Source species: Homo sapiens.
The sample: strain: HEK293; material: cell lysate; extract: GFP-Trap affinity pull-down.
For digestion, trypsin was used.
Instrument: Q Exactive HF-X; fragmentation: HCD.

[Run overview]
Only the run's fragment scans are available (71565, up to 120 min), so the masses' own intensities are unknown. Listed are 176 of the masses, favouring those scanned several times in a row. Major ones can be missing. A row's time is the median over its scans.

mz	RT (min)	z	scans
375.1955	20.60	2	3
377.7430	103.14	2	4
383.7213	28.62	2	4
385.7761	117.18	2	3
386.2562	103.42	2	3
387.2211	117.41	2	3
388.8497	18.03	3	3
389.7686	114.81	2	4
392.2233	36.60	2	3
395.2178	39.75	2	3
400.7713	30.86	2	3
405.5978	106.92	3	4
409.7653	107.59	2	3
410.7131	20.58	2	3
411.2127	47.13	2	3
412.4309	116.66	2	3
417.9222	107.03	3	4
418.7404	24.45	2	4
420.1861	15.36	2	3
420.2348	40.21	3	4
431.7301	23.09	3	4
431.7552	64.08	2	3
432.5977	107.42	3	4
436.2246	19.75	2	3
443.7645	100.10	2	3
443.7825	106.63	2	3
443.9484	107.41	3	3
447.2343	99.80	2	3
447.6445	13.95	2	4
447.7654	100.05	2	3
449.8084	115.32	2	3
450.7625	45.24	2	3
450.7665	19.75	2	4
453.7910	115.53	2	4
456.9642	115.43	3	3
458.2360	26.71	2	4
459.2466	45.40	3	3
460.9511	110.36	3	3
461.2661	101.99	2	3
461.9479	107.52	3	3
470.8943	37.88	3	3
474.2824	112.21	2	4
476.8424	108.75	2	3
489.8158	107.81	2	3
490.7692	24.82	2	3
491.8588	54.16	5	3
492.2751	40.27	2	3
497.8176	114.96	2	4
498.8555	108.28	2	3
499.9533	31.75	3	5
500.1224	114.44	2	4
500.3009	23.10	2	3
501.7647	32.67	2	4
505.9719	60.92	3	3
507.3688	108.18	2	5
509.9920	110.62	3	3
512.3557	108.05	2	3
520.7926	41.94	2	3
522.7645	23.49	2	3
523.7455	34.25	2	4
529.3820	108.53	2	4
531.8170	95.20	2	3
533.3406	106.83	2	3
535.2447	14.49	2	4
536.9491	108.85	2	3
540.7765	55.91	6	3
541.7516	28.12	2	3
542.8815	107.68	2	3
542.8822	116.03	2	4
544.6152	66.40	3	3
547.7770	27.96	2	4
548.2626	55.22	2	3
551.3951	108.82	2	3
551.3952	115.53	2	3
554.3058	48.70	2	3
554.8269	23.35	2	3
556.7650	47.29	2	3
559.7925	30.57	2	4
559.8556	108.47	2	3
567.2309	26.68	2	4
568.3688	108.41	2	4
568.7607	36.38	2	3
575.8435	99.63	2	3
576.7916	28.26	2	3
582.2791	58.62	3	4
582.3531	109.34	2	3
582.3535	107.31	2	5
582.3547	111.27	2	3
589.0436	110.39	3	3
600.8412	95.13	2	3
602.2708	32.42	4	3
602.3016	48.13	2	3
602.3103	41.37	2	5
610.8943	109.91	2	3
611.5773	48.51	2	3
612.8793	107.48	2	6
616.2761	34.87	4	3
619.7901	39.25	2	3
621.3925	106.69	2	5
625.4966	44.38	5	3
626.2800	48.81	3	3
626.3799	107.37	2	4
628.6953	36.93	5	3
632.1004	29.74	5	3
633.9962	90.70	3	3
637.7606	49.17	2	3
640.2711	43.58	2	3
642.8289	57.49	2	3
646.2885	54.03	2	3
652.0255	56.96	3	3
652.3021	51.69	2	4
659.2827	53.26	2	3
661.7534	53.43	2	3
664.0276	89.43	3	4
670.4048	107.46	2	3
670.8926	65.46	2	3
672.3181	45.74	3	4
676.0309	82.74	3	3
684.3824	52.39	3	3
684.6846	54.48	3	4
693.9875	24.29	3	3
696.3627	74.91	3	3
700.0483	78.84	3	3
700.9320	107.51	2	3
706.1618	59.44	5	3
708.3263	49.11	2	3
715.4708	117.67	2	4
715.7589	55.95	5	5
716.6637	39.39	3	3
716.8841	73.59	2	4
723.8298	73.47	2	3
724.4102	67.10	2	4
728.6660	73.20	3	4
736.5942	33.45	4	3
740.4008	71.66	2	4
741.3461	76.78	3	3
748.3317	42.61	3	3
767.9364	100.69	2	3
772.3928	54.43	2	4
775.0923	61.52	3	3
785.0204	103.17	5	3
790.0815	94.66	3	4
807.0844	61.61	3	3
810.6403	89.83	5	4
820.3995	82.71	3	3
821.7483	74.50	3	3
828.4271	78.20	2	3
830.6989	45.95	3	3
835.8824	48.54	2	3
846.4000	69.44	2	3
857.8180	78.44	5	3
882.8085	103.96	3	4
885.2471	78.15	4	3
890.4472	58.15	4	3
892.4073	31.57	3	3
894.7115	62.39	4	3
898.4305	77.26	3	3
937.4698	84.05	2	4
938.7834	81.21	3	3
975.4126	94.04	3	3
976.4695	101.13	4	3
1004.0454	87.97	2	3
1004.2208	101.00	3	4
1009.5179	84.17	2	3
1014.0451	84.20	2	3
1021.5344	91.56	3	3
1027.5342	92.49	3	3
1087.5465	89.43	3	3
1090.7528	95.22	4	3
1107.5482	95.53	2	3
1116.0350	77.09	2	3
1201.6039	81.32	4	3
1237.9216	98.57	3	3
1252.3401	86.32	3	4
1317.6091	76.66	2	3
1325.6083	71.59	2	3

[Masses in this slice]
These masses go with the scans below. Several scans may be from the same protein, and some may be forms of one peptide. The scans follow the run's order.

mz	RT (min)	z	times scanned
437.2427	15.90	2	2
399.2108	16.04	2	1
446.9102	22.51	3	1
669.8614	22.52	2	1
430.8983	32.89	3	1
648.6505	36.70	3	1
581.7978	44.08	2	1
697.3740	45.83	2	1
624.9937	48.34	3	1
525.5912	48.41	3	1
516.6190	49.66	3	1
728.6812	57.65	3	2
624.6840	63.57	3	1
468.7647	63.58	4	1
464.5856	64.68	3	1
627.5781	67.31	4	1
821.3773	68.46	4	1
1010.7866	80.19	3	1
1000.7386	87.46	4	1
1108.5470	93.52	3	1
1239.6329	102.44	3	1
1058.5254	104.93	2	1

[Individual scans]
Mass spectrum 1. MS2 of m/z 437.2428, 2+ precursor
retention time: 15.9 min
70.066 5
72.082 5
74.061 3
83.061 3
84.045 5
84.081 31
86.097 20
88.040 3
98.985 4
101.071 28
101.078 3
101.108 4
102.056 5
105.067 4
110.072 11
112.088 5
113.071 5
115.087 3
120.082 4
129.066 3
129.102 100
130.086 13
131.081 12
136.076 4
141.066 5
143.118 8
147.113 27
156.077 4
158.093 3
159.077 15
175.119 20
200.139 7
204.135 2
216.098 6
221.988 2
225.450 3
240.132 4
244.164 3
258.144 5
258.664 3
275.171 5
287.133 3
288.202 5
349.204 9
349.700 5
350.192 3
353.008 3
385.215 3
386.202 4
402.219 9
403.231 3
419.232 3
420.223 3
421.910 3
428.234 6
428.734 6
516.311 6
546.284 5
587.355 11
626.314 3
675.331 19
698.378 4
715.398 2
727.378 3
Leading candidate: ASQALQQK (confidence 0.99)
From: SEC14 domain and spectrin repeat-containing protein 1 (SESTD1, Q86VW0)
Explained peaks:
- y1-H2O, 129.102
- imm K-NH3, 84.081
- imm Q, 101.071
- y1, 147.113
- imm L/I, 86.097
- b2, 159.077
- y1-NH3, 130.086
- a2, 131.081
- y5, 587.355
- p-NH3^2+, 428.734
- p-H2O^2+, 428.234
- y4, 516.311
- y2-NH3, 258.144
- y2, 275.171
- imm Q-NH3, 84.045
- y6-NH3^2+, 349.700
- b2-H2O, 141.066
- y3-NH3, 386.202
- imm K, 101.108
- y6-NH3, 698.378
- b3, 287.133
- b7, 727.378
- y3, 403.231
- y4^2+, 258.664
- y6, 715.398

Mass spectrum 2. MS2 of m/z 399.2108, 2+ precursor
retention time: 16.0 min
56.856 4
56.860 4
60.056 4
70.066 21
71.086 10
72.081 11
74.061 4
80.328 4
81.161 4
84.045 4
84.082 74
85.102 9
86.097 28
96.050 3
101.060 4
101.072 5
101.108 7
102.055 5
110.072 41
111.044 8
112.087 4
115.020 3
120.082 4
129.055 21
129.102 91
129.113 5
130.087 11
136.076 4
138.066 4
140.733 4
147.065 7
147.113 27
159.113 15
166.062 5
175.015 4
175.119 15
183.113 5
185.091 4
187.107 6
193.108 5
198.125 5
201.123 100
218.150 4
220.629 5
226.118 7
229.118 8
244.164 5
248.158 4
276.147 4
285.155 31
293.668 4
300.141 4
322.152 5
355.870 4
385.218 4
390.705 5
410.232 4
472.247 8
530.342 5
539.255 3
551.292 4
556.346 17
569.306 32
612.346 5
Leading candidate: DLPSHTK (confidence 0.98)
From: Spliceosome-associated protein CWC15 homolog (CWC15, Q9P013)
Explained peaks:
- a2, 201.123
- y1-H2O, 129.102
- imm K-NH3, 84.082
- imm H, 110.072
- y5, 569.306
- y5^2+, 285.155
- imm L/I, 86.097
- y1, 147.113
- imm P, 70.066
- y1-NH3, 130.087
- b2, 229.118
- y4, 472.247
- imm K, 101.108
- p-NH3^2+, 390.705
- int(PSH), 322.152
- imm T, 74.061
- int(PS), 185.091
- y5-H2O, 551.292
- y5-H2O^2+, 276.147
- y3, 385.218
- y2, 248.158

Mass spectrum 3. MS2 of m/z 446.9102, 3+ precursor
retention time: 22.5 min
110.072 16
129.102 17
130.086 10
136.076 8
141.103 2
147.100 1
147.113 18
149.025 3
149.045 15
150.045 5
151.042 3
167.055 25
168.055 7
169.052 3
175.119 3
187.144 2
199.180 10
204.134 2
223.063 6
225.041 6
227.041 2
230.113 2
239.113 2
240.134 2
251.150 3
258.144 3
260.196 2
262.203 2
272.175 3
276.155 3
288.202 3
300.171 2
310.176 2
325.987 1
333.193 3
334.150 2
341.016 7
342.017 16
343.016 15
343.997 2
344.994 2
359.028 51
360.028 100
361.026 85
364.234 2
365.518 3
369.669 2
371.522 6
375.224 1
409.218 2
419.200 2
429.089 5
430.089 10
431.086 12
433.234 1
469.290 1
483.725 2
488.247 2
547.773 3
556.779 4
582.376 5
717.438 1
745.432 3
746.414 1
Leading candidate: LLHTQYHAVEK (confidence 0.90)
From: Cytosolic iron-sulfur assembly component 3 (CIAO3, Q9H6Q4)
Explained peaks:
- y1, 147.113
- y1-H2O, 129.102
- imm H, 110.072
- a2, 199.180
- y1-NH3, 130.086
- imm Y, 136.076
- y9^3+, 371.522
- y9^2+, 556.779
- y2-H2O, 258.144
- y9-H2O^2+, 547.773
- y2, 276.155
- y8^2+, 488.247
- b3, 364.234
- y10^3+, 409.218
- y3, 375.224

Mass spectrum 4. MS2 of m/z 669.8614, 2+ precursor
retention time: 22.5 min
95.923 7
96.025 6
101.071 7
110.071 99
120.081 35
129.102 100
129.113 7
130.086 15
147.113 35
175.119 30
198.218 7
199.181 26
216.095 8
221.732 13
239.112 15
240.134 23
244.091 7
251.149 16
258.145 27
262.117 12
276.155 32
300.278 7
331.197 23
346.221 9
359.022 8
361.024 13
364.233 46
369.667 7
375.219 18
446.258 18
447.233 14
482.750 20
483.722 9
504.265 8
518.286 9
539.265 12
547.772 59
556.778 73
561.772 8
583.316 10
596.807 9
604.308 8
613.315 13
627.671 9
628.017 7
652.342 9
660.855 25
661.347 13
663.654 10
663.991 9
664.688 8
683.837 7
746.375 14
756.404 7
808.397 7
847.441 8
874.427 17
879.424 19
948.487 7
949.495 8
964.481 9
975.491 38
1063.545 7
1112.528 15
Same neutral mass as scan 3, at another charge and at about the same time. Shared peaks include that scan's b3, y1, y2, y3 and y9^2+.
Leading candidate: LLHTQYHAVEK (confidence 0.99)
From: Cytosolic iron-sulfur assembly component 3 (CIAO3, Q9H6Q4)
Explained peaks:
- y1-H2O, 129.102
- imm H, 110.071
- y9^2+, 556.778
- y9-H2O^2+, 547.772
- b3, 364.233
- y8, 975.491
- y1, 147.113
- y2, 276.155
- y2-H2O, 258.145
- a2, 199.181
- p-H2O^2+, 660.855
- b8^2+, 482.750
- y4, 446.258
- y3, 375.219
- y7, 874.427
- int(LH), 251.149
- int(HT), 239.112
- y1-NH3, 130.086
- y9, 1112.528
- y6, 746.375
- b7^2+, 447.233
- p-NH3^2+, 661.347
- y10^2+, 613.315
- y5, 583.316
- b10^2+, 596.807
- b3-H2O, 346.221
- b8, 964.481
- y10-H2O^2+, 604.308
- b6, 756.404
- imm Q, 101.071
- b9, 1063.545

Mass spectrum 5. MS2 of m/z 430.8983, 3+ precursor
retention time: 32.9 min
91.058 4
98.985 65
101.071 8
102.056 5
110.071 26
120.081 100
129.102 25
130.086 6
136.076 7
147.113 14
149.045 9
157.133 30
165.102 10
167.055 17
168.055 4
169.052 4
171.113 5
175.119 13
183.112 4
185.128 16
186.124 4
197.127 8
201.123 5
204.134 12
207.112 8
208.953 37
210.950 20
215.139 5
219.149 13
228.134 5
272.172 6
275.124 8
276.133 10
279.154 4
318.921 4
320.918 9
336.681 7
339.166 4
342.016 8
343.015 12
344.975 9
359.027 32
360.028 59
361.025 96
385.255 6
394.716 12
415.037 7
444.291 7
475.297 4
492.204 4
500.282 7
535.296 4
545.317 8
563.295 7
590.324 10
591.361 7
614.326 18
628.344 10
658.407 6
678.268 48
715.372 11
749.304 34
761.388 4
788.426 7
Leading candidate: FQLNPTDTARK (confidence 0.99)
From: Cytosolic iron-sulfur assembly component 3 (CIAO3, Q9H6Q4)
Explained peaks:
- imm F, 120.081
- y1-H2O, 129.102
- y1, 147.113
- y7^2+, 394.716
- y5, 590.324
- b2, 276.133
- imm Q, 101.071
- y7, 788.426
- y1-NH3, 130.086
- y4, 475.297
Further peaks fit a co-eluting peptide: FSQDLPR, charge 2, m/z 431.72; its peaks: y1 175.119, y2 272.172, y3 385.255, y4 500.282, y5 628.344, y6 715.372

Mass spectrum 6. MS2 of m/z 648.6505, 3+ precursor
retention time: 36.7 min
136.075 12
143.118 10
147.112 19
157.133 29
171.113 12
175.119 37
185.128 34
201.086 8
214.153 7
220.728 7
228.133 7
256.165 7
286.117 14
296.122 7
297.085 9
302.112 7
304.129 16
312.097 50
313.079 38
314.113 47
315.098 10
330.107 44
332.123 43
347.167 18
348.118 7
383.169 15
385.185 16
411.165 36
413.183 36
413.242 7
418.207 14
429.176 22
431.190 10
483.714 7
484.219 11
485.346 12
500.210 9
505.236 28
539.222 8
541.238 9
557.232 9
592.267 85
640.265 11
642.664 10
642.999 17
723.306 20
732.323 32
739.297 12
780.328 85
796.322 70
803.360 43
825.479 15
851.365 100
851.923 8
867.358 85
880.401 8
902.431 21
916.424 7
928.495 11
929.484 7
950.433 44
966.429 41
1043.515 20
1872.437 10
Leading candidate: IAAESSENVDCPENPKIK (confidence 0.90)
From: Leucine-rich repeat flightless-interacting protein 1 (LRRFIP1, Q32MZ4)
Explained peaks:
- b2, 185.128
- a2, 157.133
- y9, 1043.515
- y1, 147.112
- y7, 825.479
- y4, 485.346
- y8, 928.495
- y16^2+, 880.401
- b3, 256.165
- y7^2+, 413.242

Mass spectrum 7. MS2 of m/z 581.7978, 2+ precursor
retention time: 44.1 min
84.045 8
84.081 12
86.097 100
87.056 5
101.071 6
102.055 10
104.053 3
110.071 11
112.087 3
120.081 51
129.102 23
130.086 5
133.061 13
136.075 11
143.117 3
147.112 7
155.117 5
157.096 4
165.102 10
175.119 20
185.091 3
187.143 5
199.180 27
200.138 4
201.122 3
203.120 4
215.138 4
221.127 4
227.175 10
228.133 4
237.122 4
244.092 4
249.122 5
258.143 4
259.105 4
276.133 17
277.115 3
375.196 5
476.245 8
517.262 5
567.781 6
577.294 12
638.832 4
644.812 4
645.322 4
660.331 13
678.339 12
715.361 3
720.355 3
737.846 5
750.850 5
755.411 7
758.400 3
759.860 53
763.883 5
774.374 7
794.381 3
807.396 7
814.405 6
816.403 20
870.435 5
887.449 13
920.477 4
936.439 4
Leading candidate: FQLNPTDTAR (confidence 0.99)
From: Cytosolic iron-sulfur assembly component 3 (CIAO3, Q9H6Q4)
Explained peaks:
- imm L/I, 86.097
- imm F, 120.081
- y1, 175.119
- b2, 276.133
- y6, 660.331
- y8, 887.449
- imm Q-NH3, 84.045
- y7, 774.374
- imm Q, 101.071
- y8-NH3, 870.435
- imm N, 87.056
- b2-NH3, 259.105
- imm R-NH3, 112.087
Further peaks fit a co-eluting peptide: ILTERGYSFTTTAER, charge 3, m/z 582.30; its peaks: b2 227.175, y3 375.196, y4 476.245, y5 577.294, y6 678.339, b8 920.477

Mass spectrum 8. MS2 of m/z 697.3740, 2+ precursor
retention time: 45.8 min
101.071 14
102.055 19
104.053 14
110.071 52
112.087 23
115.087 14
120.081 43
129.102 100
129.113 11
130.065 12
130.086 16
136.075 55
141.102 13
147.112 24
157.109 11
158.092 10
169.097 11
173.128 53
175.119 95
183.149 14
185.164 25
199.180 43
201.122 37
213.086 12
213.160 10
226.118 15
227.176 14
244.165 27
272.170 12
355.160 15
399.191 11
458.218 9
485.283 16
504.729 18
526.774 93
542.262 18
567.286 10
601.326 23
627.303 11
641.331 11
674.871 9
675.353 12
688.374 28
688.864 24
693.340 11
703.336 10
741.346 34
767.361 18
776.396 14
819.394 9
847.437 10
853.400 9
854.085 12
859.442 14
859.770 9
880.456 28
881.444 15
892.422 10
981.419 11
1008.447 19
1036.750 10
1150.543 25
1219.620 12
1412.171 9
Leading candidate: LLDSLREQYTR (confidence 0.90)
From: SEC14 domain and spectrin repeat-containing protein 1 (SESTD1, Q86VW0)
Explained peaks:
- y1, 175.119
- y8^2+, 526.774
- imm Y, 136.075
- a2, 199.180
- p-H2O^2+, 688.374
- y9-NH3, 1150.543
- p-NH3^2+, 688.864
- imm R-NH3, 112.087
- imm E, 102.055
- imm Q, 101.071
- b2, 227.176
- b10, 1219.620
- imm R, 129.113
- y1-H2O, 157.109
- y1-NH3, 158.092
- y4, 567.286

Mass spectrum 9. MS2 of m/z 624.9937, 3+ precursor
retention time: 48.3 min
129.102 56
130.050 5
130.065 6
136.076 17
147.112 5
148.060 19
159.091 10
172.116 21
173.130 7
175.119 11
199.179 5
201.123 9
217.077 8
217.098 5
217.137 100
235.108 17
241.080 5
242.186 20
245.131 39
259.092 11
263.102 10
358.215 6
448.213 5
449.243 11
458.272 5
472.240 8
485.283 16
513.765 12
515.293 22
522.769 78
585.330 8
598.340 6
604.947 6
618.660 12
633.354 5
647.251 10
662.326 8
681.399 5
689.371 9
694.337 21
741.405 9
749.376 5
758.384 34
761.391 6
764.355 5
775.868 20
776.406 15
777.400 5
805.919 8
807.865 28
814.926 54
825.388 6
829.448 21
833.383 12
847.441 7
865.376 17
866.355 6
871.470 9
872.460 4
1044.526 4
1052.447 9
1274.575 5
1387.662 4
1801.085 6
Leading candidate: MILKIDDIRKPGESEE (confidence 0.99)
From: T-complex protein 1 subunit epsilon (CCT5, P48643)
Explained peaks:
- a2, 217.137
- y9^2+, 522.769
- y14^2+, 814.926
- b2, 245.131
- y13^2+, 758.384
- y12^2+, 694.337
- b7, 829.448
- int(LK), 242.186
- y1, 148.060
- y9-H2O^2+, 513.765
- y2-H2O, 259.092
- y6, 647.251
- y15^2+, 871.470
- y14-H2O^2+, 805.919
- int(KIDD), 472.240
- b3, 358.215
- y1-H2O, 130.050
- y13-H2O^2+, 749.376
- y11, 1274.575
- y9, 1044.526
- y12, 1387.662

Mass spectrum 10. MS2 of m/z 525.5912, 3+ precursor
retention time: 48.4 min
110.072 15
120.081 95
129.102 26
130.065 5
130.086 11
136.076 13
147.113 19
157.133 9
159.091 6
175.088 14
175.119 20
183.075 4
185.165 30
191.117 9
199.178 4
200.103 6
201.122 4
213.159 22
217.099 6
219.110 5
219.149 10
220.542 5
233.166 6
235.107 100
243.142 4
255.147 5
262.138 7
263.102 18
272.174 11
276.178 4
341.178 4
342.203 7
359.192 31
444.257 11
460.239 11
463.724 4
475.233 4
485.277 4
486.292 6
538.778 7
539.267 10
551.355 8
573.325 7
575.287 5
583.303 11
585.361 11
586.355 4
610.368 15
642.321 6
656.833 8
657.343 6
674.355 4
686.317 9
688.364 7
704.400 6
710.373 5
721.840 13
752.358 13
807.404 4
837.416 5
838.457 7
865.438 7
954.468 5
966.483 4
Leading candidate: DFFAQQQHLTPDK (confidence 0.99)
From: Cytosolic iron-sulfur assembly component 3 (CIAO3, Q9H6Q4)
Explained peaks:
- a2, 235.107
- imm F, 120.081
- y3, 359.192
- y1-H2O, 129.102
- y1, 147.113
- b2, 263.102
- imm H, 110.072
- y1-NH3, 130.086
- y4, 460.239
- y10^2+, 583.303
- y9-NH3^2+, 539.267
- int(FA-CO), 191.117
- y11^2+, 656.833
- y7, 838.457
- y2, 262.138
- y9-H2O^2+, 538.778
- y5, 573.325
- int(AQ), 200.103
- y6, 710.373
- int(FA), 219.110
- y8, 966.483
- y8-NH3^2+, 475.233
- y3-H2O, 341.178

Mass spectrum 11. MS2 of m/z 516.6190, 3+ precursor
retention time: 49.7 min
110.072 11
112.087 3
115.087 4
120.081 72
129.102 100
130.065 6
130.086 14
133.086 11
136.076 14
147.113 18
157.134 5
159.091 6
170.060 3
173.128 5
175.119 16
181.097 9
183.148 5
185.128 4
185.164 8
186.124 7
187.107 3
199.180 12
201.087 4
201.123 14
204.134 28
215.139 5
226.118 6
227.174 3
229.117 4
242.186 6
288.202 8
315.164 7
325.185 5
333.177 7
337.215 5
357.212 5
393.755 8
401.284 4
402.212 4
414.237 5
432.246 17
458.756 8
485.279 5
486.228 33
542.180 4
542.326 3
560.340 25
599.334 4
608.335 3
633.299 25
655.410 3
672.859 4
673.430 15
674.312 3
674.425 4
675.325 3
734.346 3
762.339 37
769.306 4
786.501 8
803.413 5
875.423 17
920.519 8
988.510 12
Leading candidate: RDVDFELIKVEGK (confidence 0.99)
From: T-complex protein 1 subunit epsilon (CCT5, P48643)
Explained peaks:
- y1-H2O, 129.102
- imm F, 120.081
- b6, 762.339
- b4, 486.228
- y2, 204.134
- y5, 560.340
- b5, 633.299
- y1, 147.113
- y4, 432.246
- b7, 875.423
- y6, 673.430
- int(VE-CO), 201.123
- y1-NH3, 130.086
- int(LI-CO), 199.180
- b8, 988.510
- y7^2+, 393.755
- y7, 786.501
- y3, 333.177
- y2-H2O, 186.124
- y3-H2O, 315.164
- int(IK), 242.186
- y6^2+, 337.215
- y4-H2O, 414.237
- int(KVE), 357.212
- int(VE), 229.117
- b11^2+, 672.859
- b10-H2O^2+, 599.334
- a6, 734.346
- y6-H2O, 655.410
- imm R-NH3, 112.087
- b10^2+, 608.335
- y2-NH3, 187.107
- y5-H2O, 542.326
- int(LI), 227.174

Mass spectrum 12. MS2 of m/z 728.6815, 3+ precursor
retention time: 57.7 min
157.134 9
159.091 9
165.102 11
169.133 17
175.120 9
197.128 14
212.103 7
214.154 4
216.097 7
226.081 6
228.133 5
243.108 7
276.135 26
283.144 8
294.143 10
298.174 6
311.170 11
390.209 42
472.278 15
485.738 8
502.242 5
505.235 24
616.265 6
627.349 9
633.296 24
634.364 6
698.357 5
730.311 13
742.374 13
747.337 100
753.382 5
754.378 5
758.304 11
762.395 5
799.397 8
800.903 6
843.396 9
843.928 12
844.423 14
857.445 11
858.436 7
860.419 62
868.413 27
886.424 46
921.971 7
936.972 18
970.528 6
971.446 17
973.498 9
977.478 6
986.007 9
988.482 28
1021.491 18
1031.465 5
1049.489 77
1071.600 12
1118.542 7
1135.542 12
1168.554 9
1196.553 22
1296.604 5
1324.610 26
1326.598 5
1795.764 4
Leading candidate: IRIEDDGSYFQINQDGGTR (confidence 0.99)
From: Cytosolic iron-sulfur assembly component 3 (CIAO3, Q9H6Q4)
Explained peaks:
- y7, 747.337
- b9, 1049.489
- y8, 860.419
- b8, 886.424
- y4, 390.209
- y9, 988.482
- b8-H2O, 868.413
- b11, 1324.610
- int(FQ), 276.135
- y5, 505.235
- y6, 633.296
- b10, 1196.553
- a9, 1021.491
- y9-NH3, 971.446
- y7-NH3, 730.311
- b6, 742.374
- y10, 1135.542
- y1, 175.120
- y8-NH3, 843.396
- b5, 627.349
- b7, 799.397
- y9-H2O^2+, 485.738
- a8, 858.436
- int(NQ), 243.108
- int(GGT), 216.097
- y6-NH3, 616.265
- b9-H2O, 1031.465
- int(IN), 228.133

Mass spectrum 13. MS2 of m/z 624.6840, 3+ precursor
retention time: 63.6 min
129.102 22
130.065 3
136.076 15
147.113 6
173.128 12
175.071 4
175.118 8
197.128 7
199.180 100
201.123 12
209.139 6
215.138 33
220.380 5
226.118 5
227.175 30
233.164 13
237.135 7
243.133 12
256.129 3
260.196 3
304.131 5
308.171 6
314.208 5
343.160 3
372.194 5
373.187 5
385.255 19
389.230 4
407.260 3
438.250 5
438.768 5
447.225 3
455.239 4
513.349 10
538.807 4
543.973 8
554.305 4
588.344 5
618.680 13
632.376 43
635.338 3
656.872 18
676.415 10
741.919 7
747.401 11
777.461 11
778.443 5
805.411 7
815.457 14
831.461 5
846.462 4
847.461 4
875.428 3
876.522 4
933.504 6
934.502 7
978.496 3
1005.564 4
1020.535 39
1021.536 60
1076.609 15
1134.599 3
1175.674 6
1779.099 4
Leading candidate: ELFGIHVAEVTYKPLR (confidence 0.99)
From: Cytosolic iron-sulfur assembly component 3 (CIAO3, Q9H6Q4)
Explained peaks:
- a2, 215.138
- y3, 385.255
- y11^2+, 656.872
- y9, 1076.609
- imm Y, 136.076
- y14^2+, 815.457
- p-H2O^3+, 618.680
- b2, 243.133
- y6, 777.461
- y4, 513.349
- y5, 676.415
- y14^3+, 543.973
- y1, 175.118
- y13^2+, 741.919
- y10, 1175.674
- int(GIH), 308.171
- y7^2+, 438.768
- y10^2+, 588.344
- b3-H2O, 372.194
- y6^2+, 389.230
- y7, 876.522
- y8, 1005.564
- y9^2+, 538.807
- int(FGIH), 455.239
- b9-H2O, 978.496
- b4, 447.225

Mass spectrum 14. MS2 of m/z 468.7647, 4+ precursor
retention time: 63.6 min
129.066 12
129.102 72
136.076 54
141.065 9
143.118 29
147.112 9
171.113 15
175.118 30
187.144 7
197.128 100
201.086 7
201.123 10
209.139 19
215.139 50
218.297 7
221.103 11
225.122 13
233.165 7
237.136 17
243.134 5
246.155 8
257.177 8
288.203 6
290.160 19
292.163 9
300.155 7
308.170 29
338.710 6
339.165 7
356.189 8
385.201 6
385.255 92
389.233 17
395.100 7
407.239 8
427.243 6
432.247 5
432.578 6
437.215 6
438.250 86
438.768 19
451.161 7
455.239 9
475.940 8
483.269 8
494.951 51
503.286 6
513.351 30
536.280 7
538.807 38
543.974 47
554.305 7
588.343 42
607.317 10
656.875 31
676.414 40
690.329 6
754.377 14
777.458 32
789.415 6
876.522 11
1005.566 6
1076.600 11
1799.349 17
The same neutral mass as scan 13, at another charge and at about the same time. The peaks in common include scan 13's y7, y7^2+, y8, y9, y9^2+, y10^2+, y11^2+ and y14^3+.
Leading candidate: ELFGIHVAEVTYKPLR (confidence 0.99)
From: Cytosolic iron-sulfur assembly component 3 (CIAO3, Q9H6Q4)
Explained peaks:
- y3, 385.255
- y11^3+, 438.250
- imm Y, 136.076
- y13^3+, 494.951
- a2, 215.139
- y14^3+, 543.974
- y10^2+, 588.343
- y5, 676.414
- y9^2+, 538.807
- y6, 777.458
- y11^2+, 656.875
- y1, 175.118
- y4, 513.351
- int(GI-CO), 143.118
- int(GIH), 308.170
- int(HV-CO), 209.139
- y7^2+, 438.768
- int(HV), 237.136
- y6^2+, 389.233
- int(GI), 171.113
- b2-H2O, 225.122
- y9, 1076.600
- y7, 876.522
- int(VT), 201.123
- int(FGIH), 455.239
- int(YK), 292.163
- y12^3+, 475.940
- y4^2+, 257.177
- int(GIHV), 407.239
- int(AE), 201.086
- int(VAE), 300.155
- int(HVAE), 437.215
- y8, 1005.566
- y8^2+, 503.286
- y5^2+, 338.710
- y2, 288.203
- b2, 243.134

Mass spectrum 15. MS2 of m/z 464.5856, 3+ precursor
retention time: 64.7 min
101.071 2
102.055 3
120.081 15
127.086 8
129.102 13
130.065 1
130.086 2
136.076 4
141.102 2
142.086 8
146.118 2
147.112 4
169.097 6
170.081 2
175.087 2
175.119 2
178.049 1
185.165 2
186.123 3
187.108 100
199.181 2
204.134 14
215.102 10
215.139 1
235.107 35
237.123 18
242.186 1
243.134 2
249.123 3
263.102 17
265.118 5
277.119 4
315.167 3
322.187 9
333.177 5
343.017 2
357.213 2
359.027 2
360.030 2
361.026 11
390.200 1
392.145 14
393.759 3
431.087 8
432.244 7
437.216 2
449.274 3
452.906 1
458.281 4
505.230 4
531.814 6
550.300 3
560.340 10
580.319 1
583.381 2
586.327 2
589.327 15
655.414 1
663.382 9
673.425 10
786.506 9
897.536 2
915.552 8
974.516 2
Compared with scan 11, this peptide measures about 156.10 Da lighter. The peaks in common include that scan's y1, y2, y3, y4, y5, y6, y7 and y7^2+.
Leading candidate: DVDFELIKVEGK (confidence 0.99)
From: T-complex protein 1 subunit epsilon (CCT5, P48643)
Explained peaks:
- a2, 187.108
- int(DF-CO), 235.107
- int(DF), 263.102
- y10^2+, 589.327
- imm F, 120.081
- int(DFE), 392.145
- y2, 204.134
- y1-H2O, 129.102
- y5, 560.340
- y6, 673.425
- b2, 215.102
- y7, 786.506
- y8, 915.552
- y4, 432.244
- y9^2+, 531.814
- y3, 333.177
- int(DFEL), 505.230
- y8^2+, 458.281
- y1, 147.112
- int(FE), 277.119
- y3-H2O, 315.167
- int(FE-CO), 249.123
- y7^2+, 393.759
- y8-H2O^2+, 449.274
- y2-H2O, 186.123
- imm E, 102.055
- y1-NH3, 130.086
- int(EL), 243.134
- y8-H2O, 897.536
- int(KVE), 357.213
- int(IK), 242.186
- int(EL-CO), 215.139
- int(FEL), 390.200
- y10-H2O^2+, 580.319
- y6-H2O, 655.414

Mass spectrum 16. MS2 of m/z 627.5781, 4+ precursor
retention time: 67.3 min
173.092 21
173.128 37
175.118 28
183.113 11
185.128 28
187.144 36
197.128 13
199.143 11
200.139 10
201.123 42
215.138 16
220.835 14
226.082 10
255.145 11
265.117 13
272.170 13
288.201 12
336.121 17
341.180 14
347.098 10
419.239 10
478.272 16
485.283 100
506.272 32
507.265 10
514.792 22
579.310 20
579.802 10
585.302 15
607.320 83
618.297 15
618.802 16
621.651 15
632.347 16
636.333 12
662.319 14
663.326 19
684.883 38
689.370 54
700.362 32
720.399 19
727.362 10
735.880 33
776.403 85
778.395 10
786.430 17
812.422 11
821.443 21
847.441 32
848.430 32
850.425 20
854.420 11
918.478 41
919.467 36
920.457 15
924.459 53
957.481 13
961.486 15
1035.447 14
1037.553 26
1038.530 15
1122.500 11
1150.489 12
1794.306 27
Leading candidate: RKEATSILEENQALCTITSFPR (confidence 0.99)
From: Glutamate--cysteine ligase catalytic subunit (GCLC, P48506)
Explained peaks:
- b4, 485.283
- y5, 607.320
- y8, 924.459
- b13^2+, 735.880
- b12^2+, 700.362
- y4, 506.272
- y1, 175.118
- y9, 1037.553
- b9^2+, 514.792
- y7, 821.443
- b10^2+, 579.310
- y6, 720.399
- y19-H2O^2+, 1038.530
- y17^2+, 961.486
- y2, 272.170
- b11^2+, 636.333
- y2-NH3, 255.145
- b13-NH3^2+, 727.362
- b21^3+, 778.395
- y3, 419.239

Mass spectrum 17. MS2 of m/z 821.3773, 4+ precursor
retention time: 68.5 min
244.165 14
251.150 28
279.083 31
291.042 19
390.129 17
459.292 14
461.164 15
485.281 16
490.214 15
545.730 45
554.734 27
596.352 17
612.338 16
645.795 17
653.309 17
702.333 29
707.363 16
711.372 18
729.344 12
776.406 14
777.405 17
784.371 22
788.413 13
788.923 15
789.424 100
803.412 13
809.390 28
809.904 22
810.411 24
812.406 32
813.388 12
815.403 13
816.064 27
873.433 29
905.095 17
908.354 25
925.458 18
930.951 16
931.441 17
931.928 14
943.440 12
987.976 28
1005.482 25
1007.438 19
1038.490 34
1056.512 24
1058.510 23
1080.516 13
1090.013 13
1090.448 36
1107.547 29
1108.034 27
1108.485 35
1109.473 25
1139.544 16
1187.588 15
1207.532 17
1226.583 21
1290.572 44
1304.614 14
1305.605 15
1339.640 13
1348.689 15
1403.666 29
Leading candidate: MM[Oxidation]VDKDGDVTVTNDGATILSM[Oxidation]MDVDHQIAK (confidence 0.50); or M[Oxidation]MVDKDGDVTVTNDGATILSM[Oxidation]MDVDHQIAK (confidence 0.40); or MM[Oxidation]VDKDGDVTVTNDGATILSMM[Oxidation]DVDHQIAK (confidence 0.05)
From: T-complex protein 1 subunit epsilon (CCT5, P48643)
Explained peaks (first sequence):
- b10-H2O^2+, 545.730
- y11, 1290.572
- b10-H2O, 1090.448
- b10, 1108.485
- y19^2+, 1038.490
- b2, 279.083
- y16^2+, 873.433
- y12, 1403.666
- y12^2+, 702.333
- y14^2+, 809.390
- y18^2+, 987.976
- b10^2+, 554.734
- b8, 908.354
- y9, 1056.512
- y11-CH4SO, 1226.583
- y8, 925.458
- y6, 711.372
- b11, 1207.532
- y5, 596.352
- y14-CH4SO^2+, 777.405
- y11^2+, 645.795
- y10-CH4SO, 1139.544
- y17^2+, 930.951
- b18-NH3^2+, 931.928
- y4, 459.292

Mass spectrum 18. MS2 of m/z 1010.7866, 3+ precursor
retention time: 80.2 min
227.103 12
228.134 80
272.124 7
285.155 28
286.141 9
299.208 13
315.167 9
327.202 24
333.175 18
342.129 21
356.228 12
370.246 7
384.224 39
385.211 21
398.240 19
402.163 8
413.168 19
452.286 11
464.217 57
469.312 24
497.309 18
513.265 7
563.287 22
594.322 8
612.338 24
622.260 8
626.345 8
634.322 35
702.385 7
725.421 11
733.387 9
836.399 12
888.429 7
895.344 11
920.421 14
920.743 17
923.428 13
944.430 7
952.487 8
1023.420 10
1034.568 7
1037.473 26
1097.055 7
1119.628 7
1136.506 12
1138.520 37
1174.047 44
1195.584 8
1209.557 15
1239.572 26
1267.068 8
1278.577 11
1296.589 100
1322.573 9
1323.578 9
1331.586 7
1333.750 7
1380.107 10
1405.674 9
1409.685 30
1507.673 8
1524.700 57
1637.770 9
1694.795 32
Leading candidate: AEAPEDAPGVQELYTHWLQGTDSECAGR (confidence 0.90)
From: Cytosolic iron-sulfur assembly component 3 (CIAO3, Q9H6Q4)
Explained peaks:
- y21^2+, 1174.047
- b21-H2O^2+, 1138.520
- b23-H2O^2+, 1239.572
- y22^2+, 1209.557
- y11, 1136.506
- y9, 895.344
- y10, 1023.420
- y25^2+, 1380.107
- y12 13C, 1323.578
- y12, 1322.573
- y23^2+, 1267.068
- y6, 622.260
- b3, 272.124
- y24^2+, 1331.586
Further peaks fit a co-eluting peptide: GAVVGIDLGTTNSCVAVMEGK, charge 2, m/z 1011.00; its peaks: b3 228.134, b4 327.202, y3 333.175, b5 384.224, y4 464.217, b6 497.309, y5 563.287, b7 612.338, y6 634.322, b8 725.421, y7 733.387, y8 836.399, y9 923.428, y10 1037.473, y13 1296.589, y15 1524.700, y17 1694.795

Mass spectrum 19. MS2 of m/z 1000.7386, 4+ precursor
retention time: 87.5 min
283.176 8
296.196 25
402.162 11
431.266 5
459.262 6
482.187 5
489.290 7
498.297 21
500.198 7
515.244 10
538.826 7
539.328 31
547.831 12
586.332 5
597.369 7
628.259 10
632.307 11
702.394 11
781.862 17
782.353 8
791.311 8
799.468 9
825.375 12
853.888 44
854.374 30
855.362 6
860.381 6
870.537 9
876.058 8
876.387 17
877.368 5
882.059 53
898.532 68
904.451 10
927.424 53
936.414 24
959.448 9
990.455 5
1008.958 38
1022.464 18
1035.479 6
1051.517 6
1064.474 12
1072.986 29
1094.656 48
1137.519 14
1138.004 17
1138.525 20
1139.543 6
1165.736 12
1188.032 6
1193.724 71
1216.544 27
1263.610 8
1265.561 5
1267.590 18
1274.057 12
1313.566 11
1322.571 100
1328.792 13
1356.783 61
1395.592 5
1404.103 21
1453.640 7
Leading candidate: SLLDRLTVPVVYPDGTEQYFGSPSDMASTAENIRDR (confidence 0.90)
From: SEC14 domain and spectrin repeat-containing protein 1 (SESTD1, Q86VW0)
Explained peaks:
- y24^2+, 1322.571
- b11, 1193.724
- b8, 898.532
- b12, 1356.783
- y24^3+, 882.059
- y17^2+, 927.424
- b10, 1094.656
- y16^2+, 853.888
- y18^2+, 1008.958
- y19^2+, 1072.986
- y22^2+, 1216.544
- b3-H2O, 296.196
- y25^3+, 936.414
- y25^2+, 1404.103
- b9^2+, 498.297
- y14^2+, 781.862
- y20^2+, 1137.519
- a12, 1328.792
- b10^2+, 547.831
- y19-NH3^2+, 1064.474
- a11, 1165.736
- y23^2+, 1274.057
- y15^2+, 825.375
- y24-H2O^2+, 1313.566
- y11^2+, 632.307
- int(PDGTEQ), 628.259
- b7, 799.468
- a8, 870.537
- y11, 1263.610
- b11^2+, 597.369
- int(PDGTE), 500.198
- b9-H2O^2+, 489.290
- y26^2+, 1453.640
- b10-H2O^2+, 538.826
- int(PVVY), 459.262
- y21^2+, 1188.032
- y25-NH3^2+, 1395.592

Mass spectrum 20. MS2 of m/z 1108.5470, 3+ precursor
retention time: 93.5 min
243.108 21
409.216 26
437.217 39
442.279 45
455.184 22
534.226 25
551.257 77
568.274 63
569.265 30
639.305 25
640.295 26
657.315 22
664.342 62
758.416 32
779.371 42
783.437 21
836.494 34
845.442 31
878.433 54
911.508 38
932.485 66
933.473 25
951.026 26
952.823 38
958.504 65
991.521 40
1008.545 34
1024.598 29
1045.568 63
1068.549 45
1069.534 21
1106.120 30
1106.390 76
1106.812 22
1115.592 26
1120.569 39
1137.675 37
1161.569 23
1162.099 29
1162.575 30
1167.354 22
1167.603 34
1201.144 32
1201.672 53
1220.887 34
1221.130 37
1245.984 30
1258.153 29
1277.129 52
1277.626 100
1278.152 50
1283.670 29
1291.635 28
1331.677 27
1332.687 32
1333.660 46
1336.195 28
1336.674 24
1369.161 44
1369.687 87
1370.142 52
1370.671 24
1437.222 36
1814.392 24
Leading candidate: ETGANLAICQWGFDDEANHLLLQNNLPAVR picked at isotope +1 (confidence 0.90)
From: T-complex protein 1 subunit epsilon (CCT5, P48643)
Explained peaks:
- y22^2+ 13C, 1277.626
- b6-H2O, 568.274
- y22^2+, 1277.129
- y23^2+, 1333.660
- y19^2+, 1068.549
- y4, 442.279
- y24^2+, 1369.161
- y8, 911.508
- y10, 1137.675
- b6-NH3, 569.265
- y9, 1024.598
- b7-NH3, 640.295
- b7-H2O, 639.305
- y20^2+, 1161.569
- b5-H2O, 455.184
- b7, 657.315
- y7, 783.437
- int(GAN), 243.108

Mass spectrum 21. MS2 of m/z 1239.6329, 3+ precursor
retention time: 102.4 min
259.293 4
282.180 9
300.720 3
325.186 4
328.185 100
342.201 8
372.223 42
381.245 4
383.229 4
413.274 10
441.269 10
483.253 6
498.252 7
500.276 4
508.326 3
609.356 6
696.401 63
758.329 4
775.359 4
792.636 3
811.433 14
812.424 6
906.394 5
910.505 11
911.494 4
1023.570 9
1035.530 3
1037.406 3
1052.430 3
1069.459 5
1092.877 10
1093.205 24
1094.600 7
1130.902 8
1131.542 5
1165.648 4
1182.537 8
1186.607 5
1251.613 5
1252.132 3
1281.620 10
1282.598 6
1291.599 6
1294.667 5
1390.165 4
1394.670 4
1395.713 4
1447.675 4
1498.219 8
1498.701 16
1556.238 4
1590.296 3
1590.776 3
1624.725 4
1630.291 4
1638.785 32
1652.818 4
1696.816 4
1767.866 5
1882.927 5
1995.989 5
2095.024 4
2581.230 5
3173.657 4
Leading candidate: VEVLPALTDNYMYLVIDDETKEAAIVDPVQPQK (confidence 0.90)
From: Hydroxyacylglutathione hydrolase, mitochondrial (HAGH, Q16775)
Explained peaks:
- b3, 328.185
- y6, 696.401
- y3, 372.223
- y29^2+, 1638.785
- y7, 811.433
- y8, 910.505
- b4, 441.269
- a4, 413.274
- int(LPA), 282.180
- y9, 1023.570
- y26^2+, 1498.219
- int(EVL), 342.201
- y10, 1094.600
- int(PALTD), 498.252
- b6, 609.356
- y4-NH3, 483.253
- y17, 1882.927
- y16, 1767.866
- y18, 1995.989
- y22^2+, 1251.613
- y12, 1294.667
- y24^2+, 1390.165
- y29-NH3^2+, 1630.291
- y25^2+, 1447.675
- y11, 1165.648
- b25-NH3^2+, 1395.713
- y4, 500.276
- int(PVQ), 325.186
- int(VLPA), 381.245
- int(PALT), 383.229
- b10-NH3, 1035.530
- y28^2+, 1590.296

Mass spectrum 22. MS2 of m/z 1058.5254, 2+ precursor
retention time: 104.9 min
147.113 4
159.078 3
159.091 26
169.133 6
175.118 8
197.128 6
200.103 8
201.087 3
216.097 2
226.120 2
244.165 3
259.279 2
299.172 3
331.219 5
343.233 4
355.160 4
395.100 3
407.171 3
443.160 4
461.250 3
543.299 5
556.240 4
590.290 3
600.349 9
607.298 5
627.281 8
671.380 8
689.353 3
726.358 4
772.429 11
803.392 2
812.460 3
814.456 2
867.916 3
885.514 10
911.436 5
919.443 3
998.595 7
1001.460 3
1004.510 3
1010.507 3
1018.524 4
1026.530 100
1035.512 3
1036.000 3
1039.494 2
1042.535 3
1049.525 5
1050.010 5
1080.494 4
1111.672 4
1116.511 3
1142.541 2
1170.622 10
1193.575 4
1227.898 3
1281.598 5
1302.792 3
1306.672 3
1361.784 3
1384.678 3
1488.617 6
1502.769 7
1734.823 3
Leading candidate: [Gln->pyro-Glu]-QMAEIAVNAVLTVADM[Oxidation]ERR (confidence 0.90)
From: T-complex protein 1 subunit epsilon (CCT5, P48643)
Explained peaks:
- p-CH4SO^2+, 1026.530
- y1, 175.118
- b6, 627.281
- y4, 607.298
- y2, 331.219
- b9, 911.436
- p-H2O^2+, 1049.525
- p-NH3^2+, 1050.010
- y4-CH4SO, 543.299
- b5, 556.240
- b4, 443.160
- b7, 726.358
- b13-NH3, 1306.672
- b10, 1010.507
Further peaks fit a co-eluting peptide: TVHADLSNYDEDGAWPVLLDEFVEWQK, charge 3, m/z 1059.50; its peaks: y1 147.113, y3 461.250, y4 590.290, y8 1080.494, b14 1488.617

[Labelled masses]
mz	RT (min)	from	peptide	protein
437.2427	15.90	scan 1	ASQALQQK	SESTD1
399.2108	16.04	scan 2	DLPSHTK	CWC15
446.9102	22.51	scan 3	LLHTQYHAVEK	CIAO3
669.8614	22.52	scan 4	LLHTQYHAVEK	CIAO3
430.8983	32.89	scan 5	FQLNPTDTARK	CIAO3
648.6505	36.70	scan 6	IAAESSENVDCPENPKIK	LRRFIP1
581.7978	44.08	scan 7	FQLNPTDTAR	CIAO3
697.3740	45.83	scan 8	LLDSLREQYTR	SESTD1
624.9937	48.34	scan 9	MILKIDDIRKPGESEE	CCT5
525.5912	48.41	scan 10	DFFAQQQHLTPDK	CIAO3
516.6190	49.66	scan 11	RDVDFELIKVEGK	CCT5
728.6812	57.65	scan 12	IRIEDDGSYFQINQDGGTR	CIAO3
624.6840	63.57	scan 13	ELFGIHVAEVTYKPLR	CIAO3
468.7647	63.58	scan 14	ELFGIHVAEVTYKPLR	CIAO3
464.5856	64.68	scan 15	DVDFELIKVEGK	CCT5
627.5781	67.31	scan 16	RKEATSILEENQALCTITSFPR	GCLC
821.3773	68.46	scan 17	MM[Oxidation]VDKDGDVTVTNDGATILSM[Oxidation]MDVDHQIAK (site uncertain)	CCT5
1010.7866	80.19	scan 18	AEAPEDAPGVQELYTHWLQGTDSECAGR	CIAO3
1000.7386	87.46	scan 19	SLLDRLTVPVVYPDGTEQYFGSPSDMASTAENIRDR	SESTD1
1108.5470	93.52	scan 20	ETGANLAICQWGFDDEANHLLLQNNLPAVR picked at isotope +1	CCT5
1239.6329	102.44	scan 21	VEVLPALTDNYMYLVIDDETKEAAIVDPVQPQK	HAGH
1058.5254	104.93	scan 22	[Gln->pyro-Glu]-QMAEIAVNAVLTVADM[Oxidation]ERR	CCT5

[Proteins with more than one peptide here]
- Scans 1, 8 and 19: 3 peptides of SEC14 domain and spectrin repeat-containing protein 1 (SESTD1, Q86VW0). These scans cover residues 250-260, 308-315 and 640-675 of its 696 residues.
- Scans 3, 4, 5, 7, 10, 12, 13, 14 and 18: 7 peptides of Cytosolic iron-sulfur assembly component 3 (CIAO3, Q9H6Q4). These scans cover residues 41-59, 128-138, 225-237, 330-345 and 429-467 of its 476 residues.
- Scans 9, 11, 15, 17, 20 and 22: 6 peptides of T-complex protein 1 subunit epsilon (CCT5, P48643). These scans cover residues 60-89, 184-214, 294-323 and 526-541 of its 541 residues.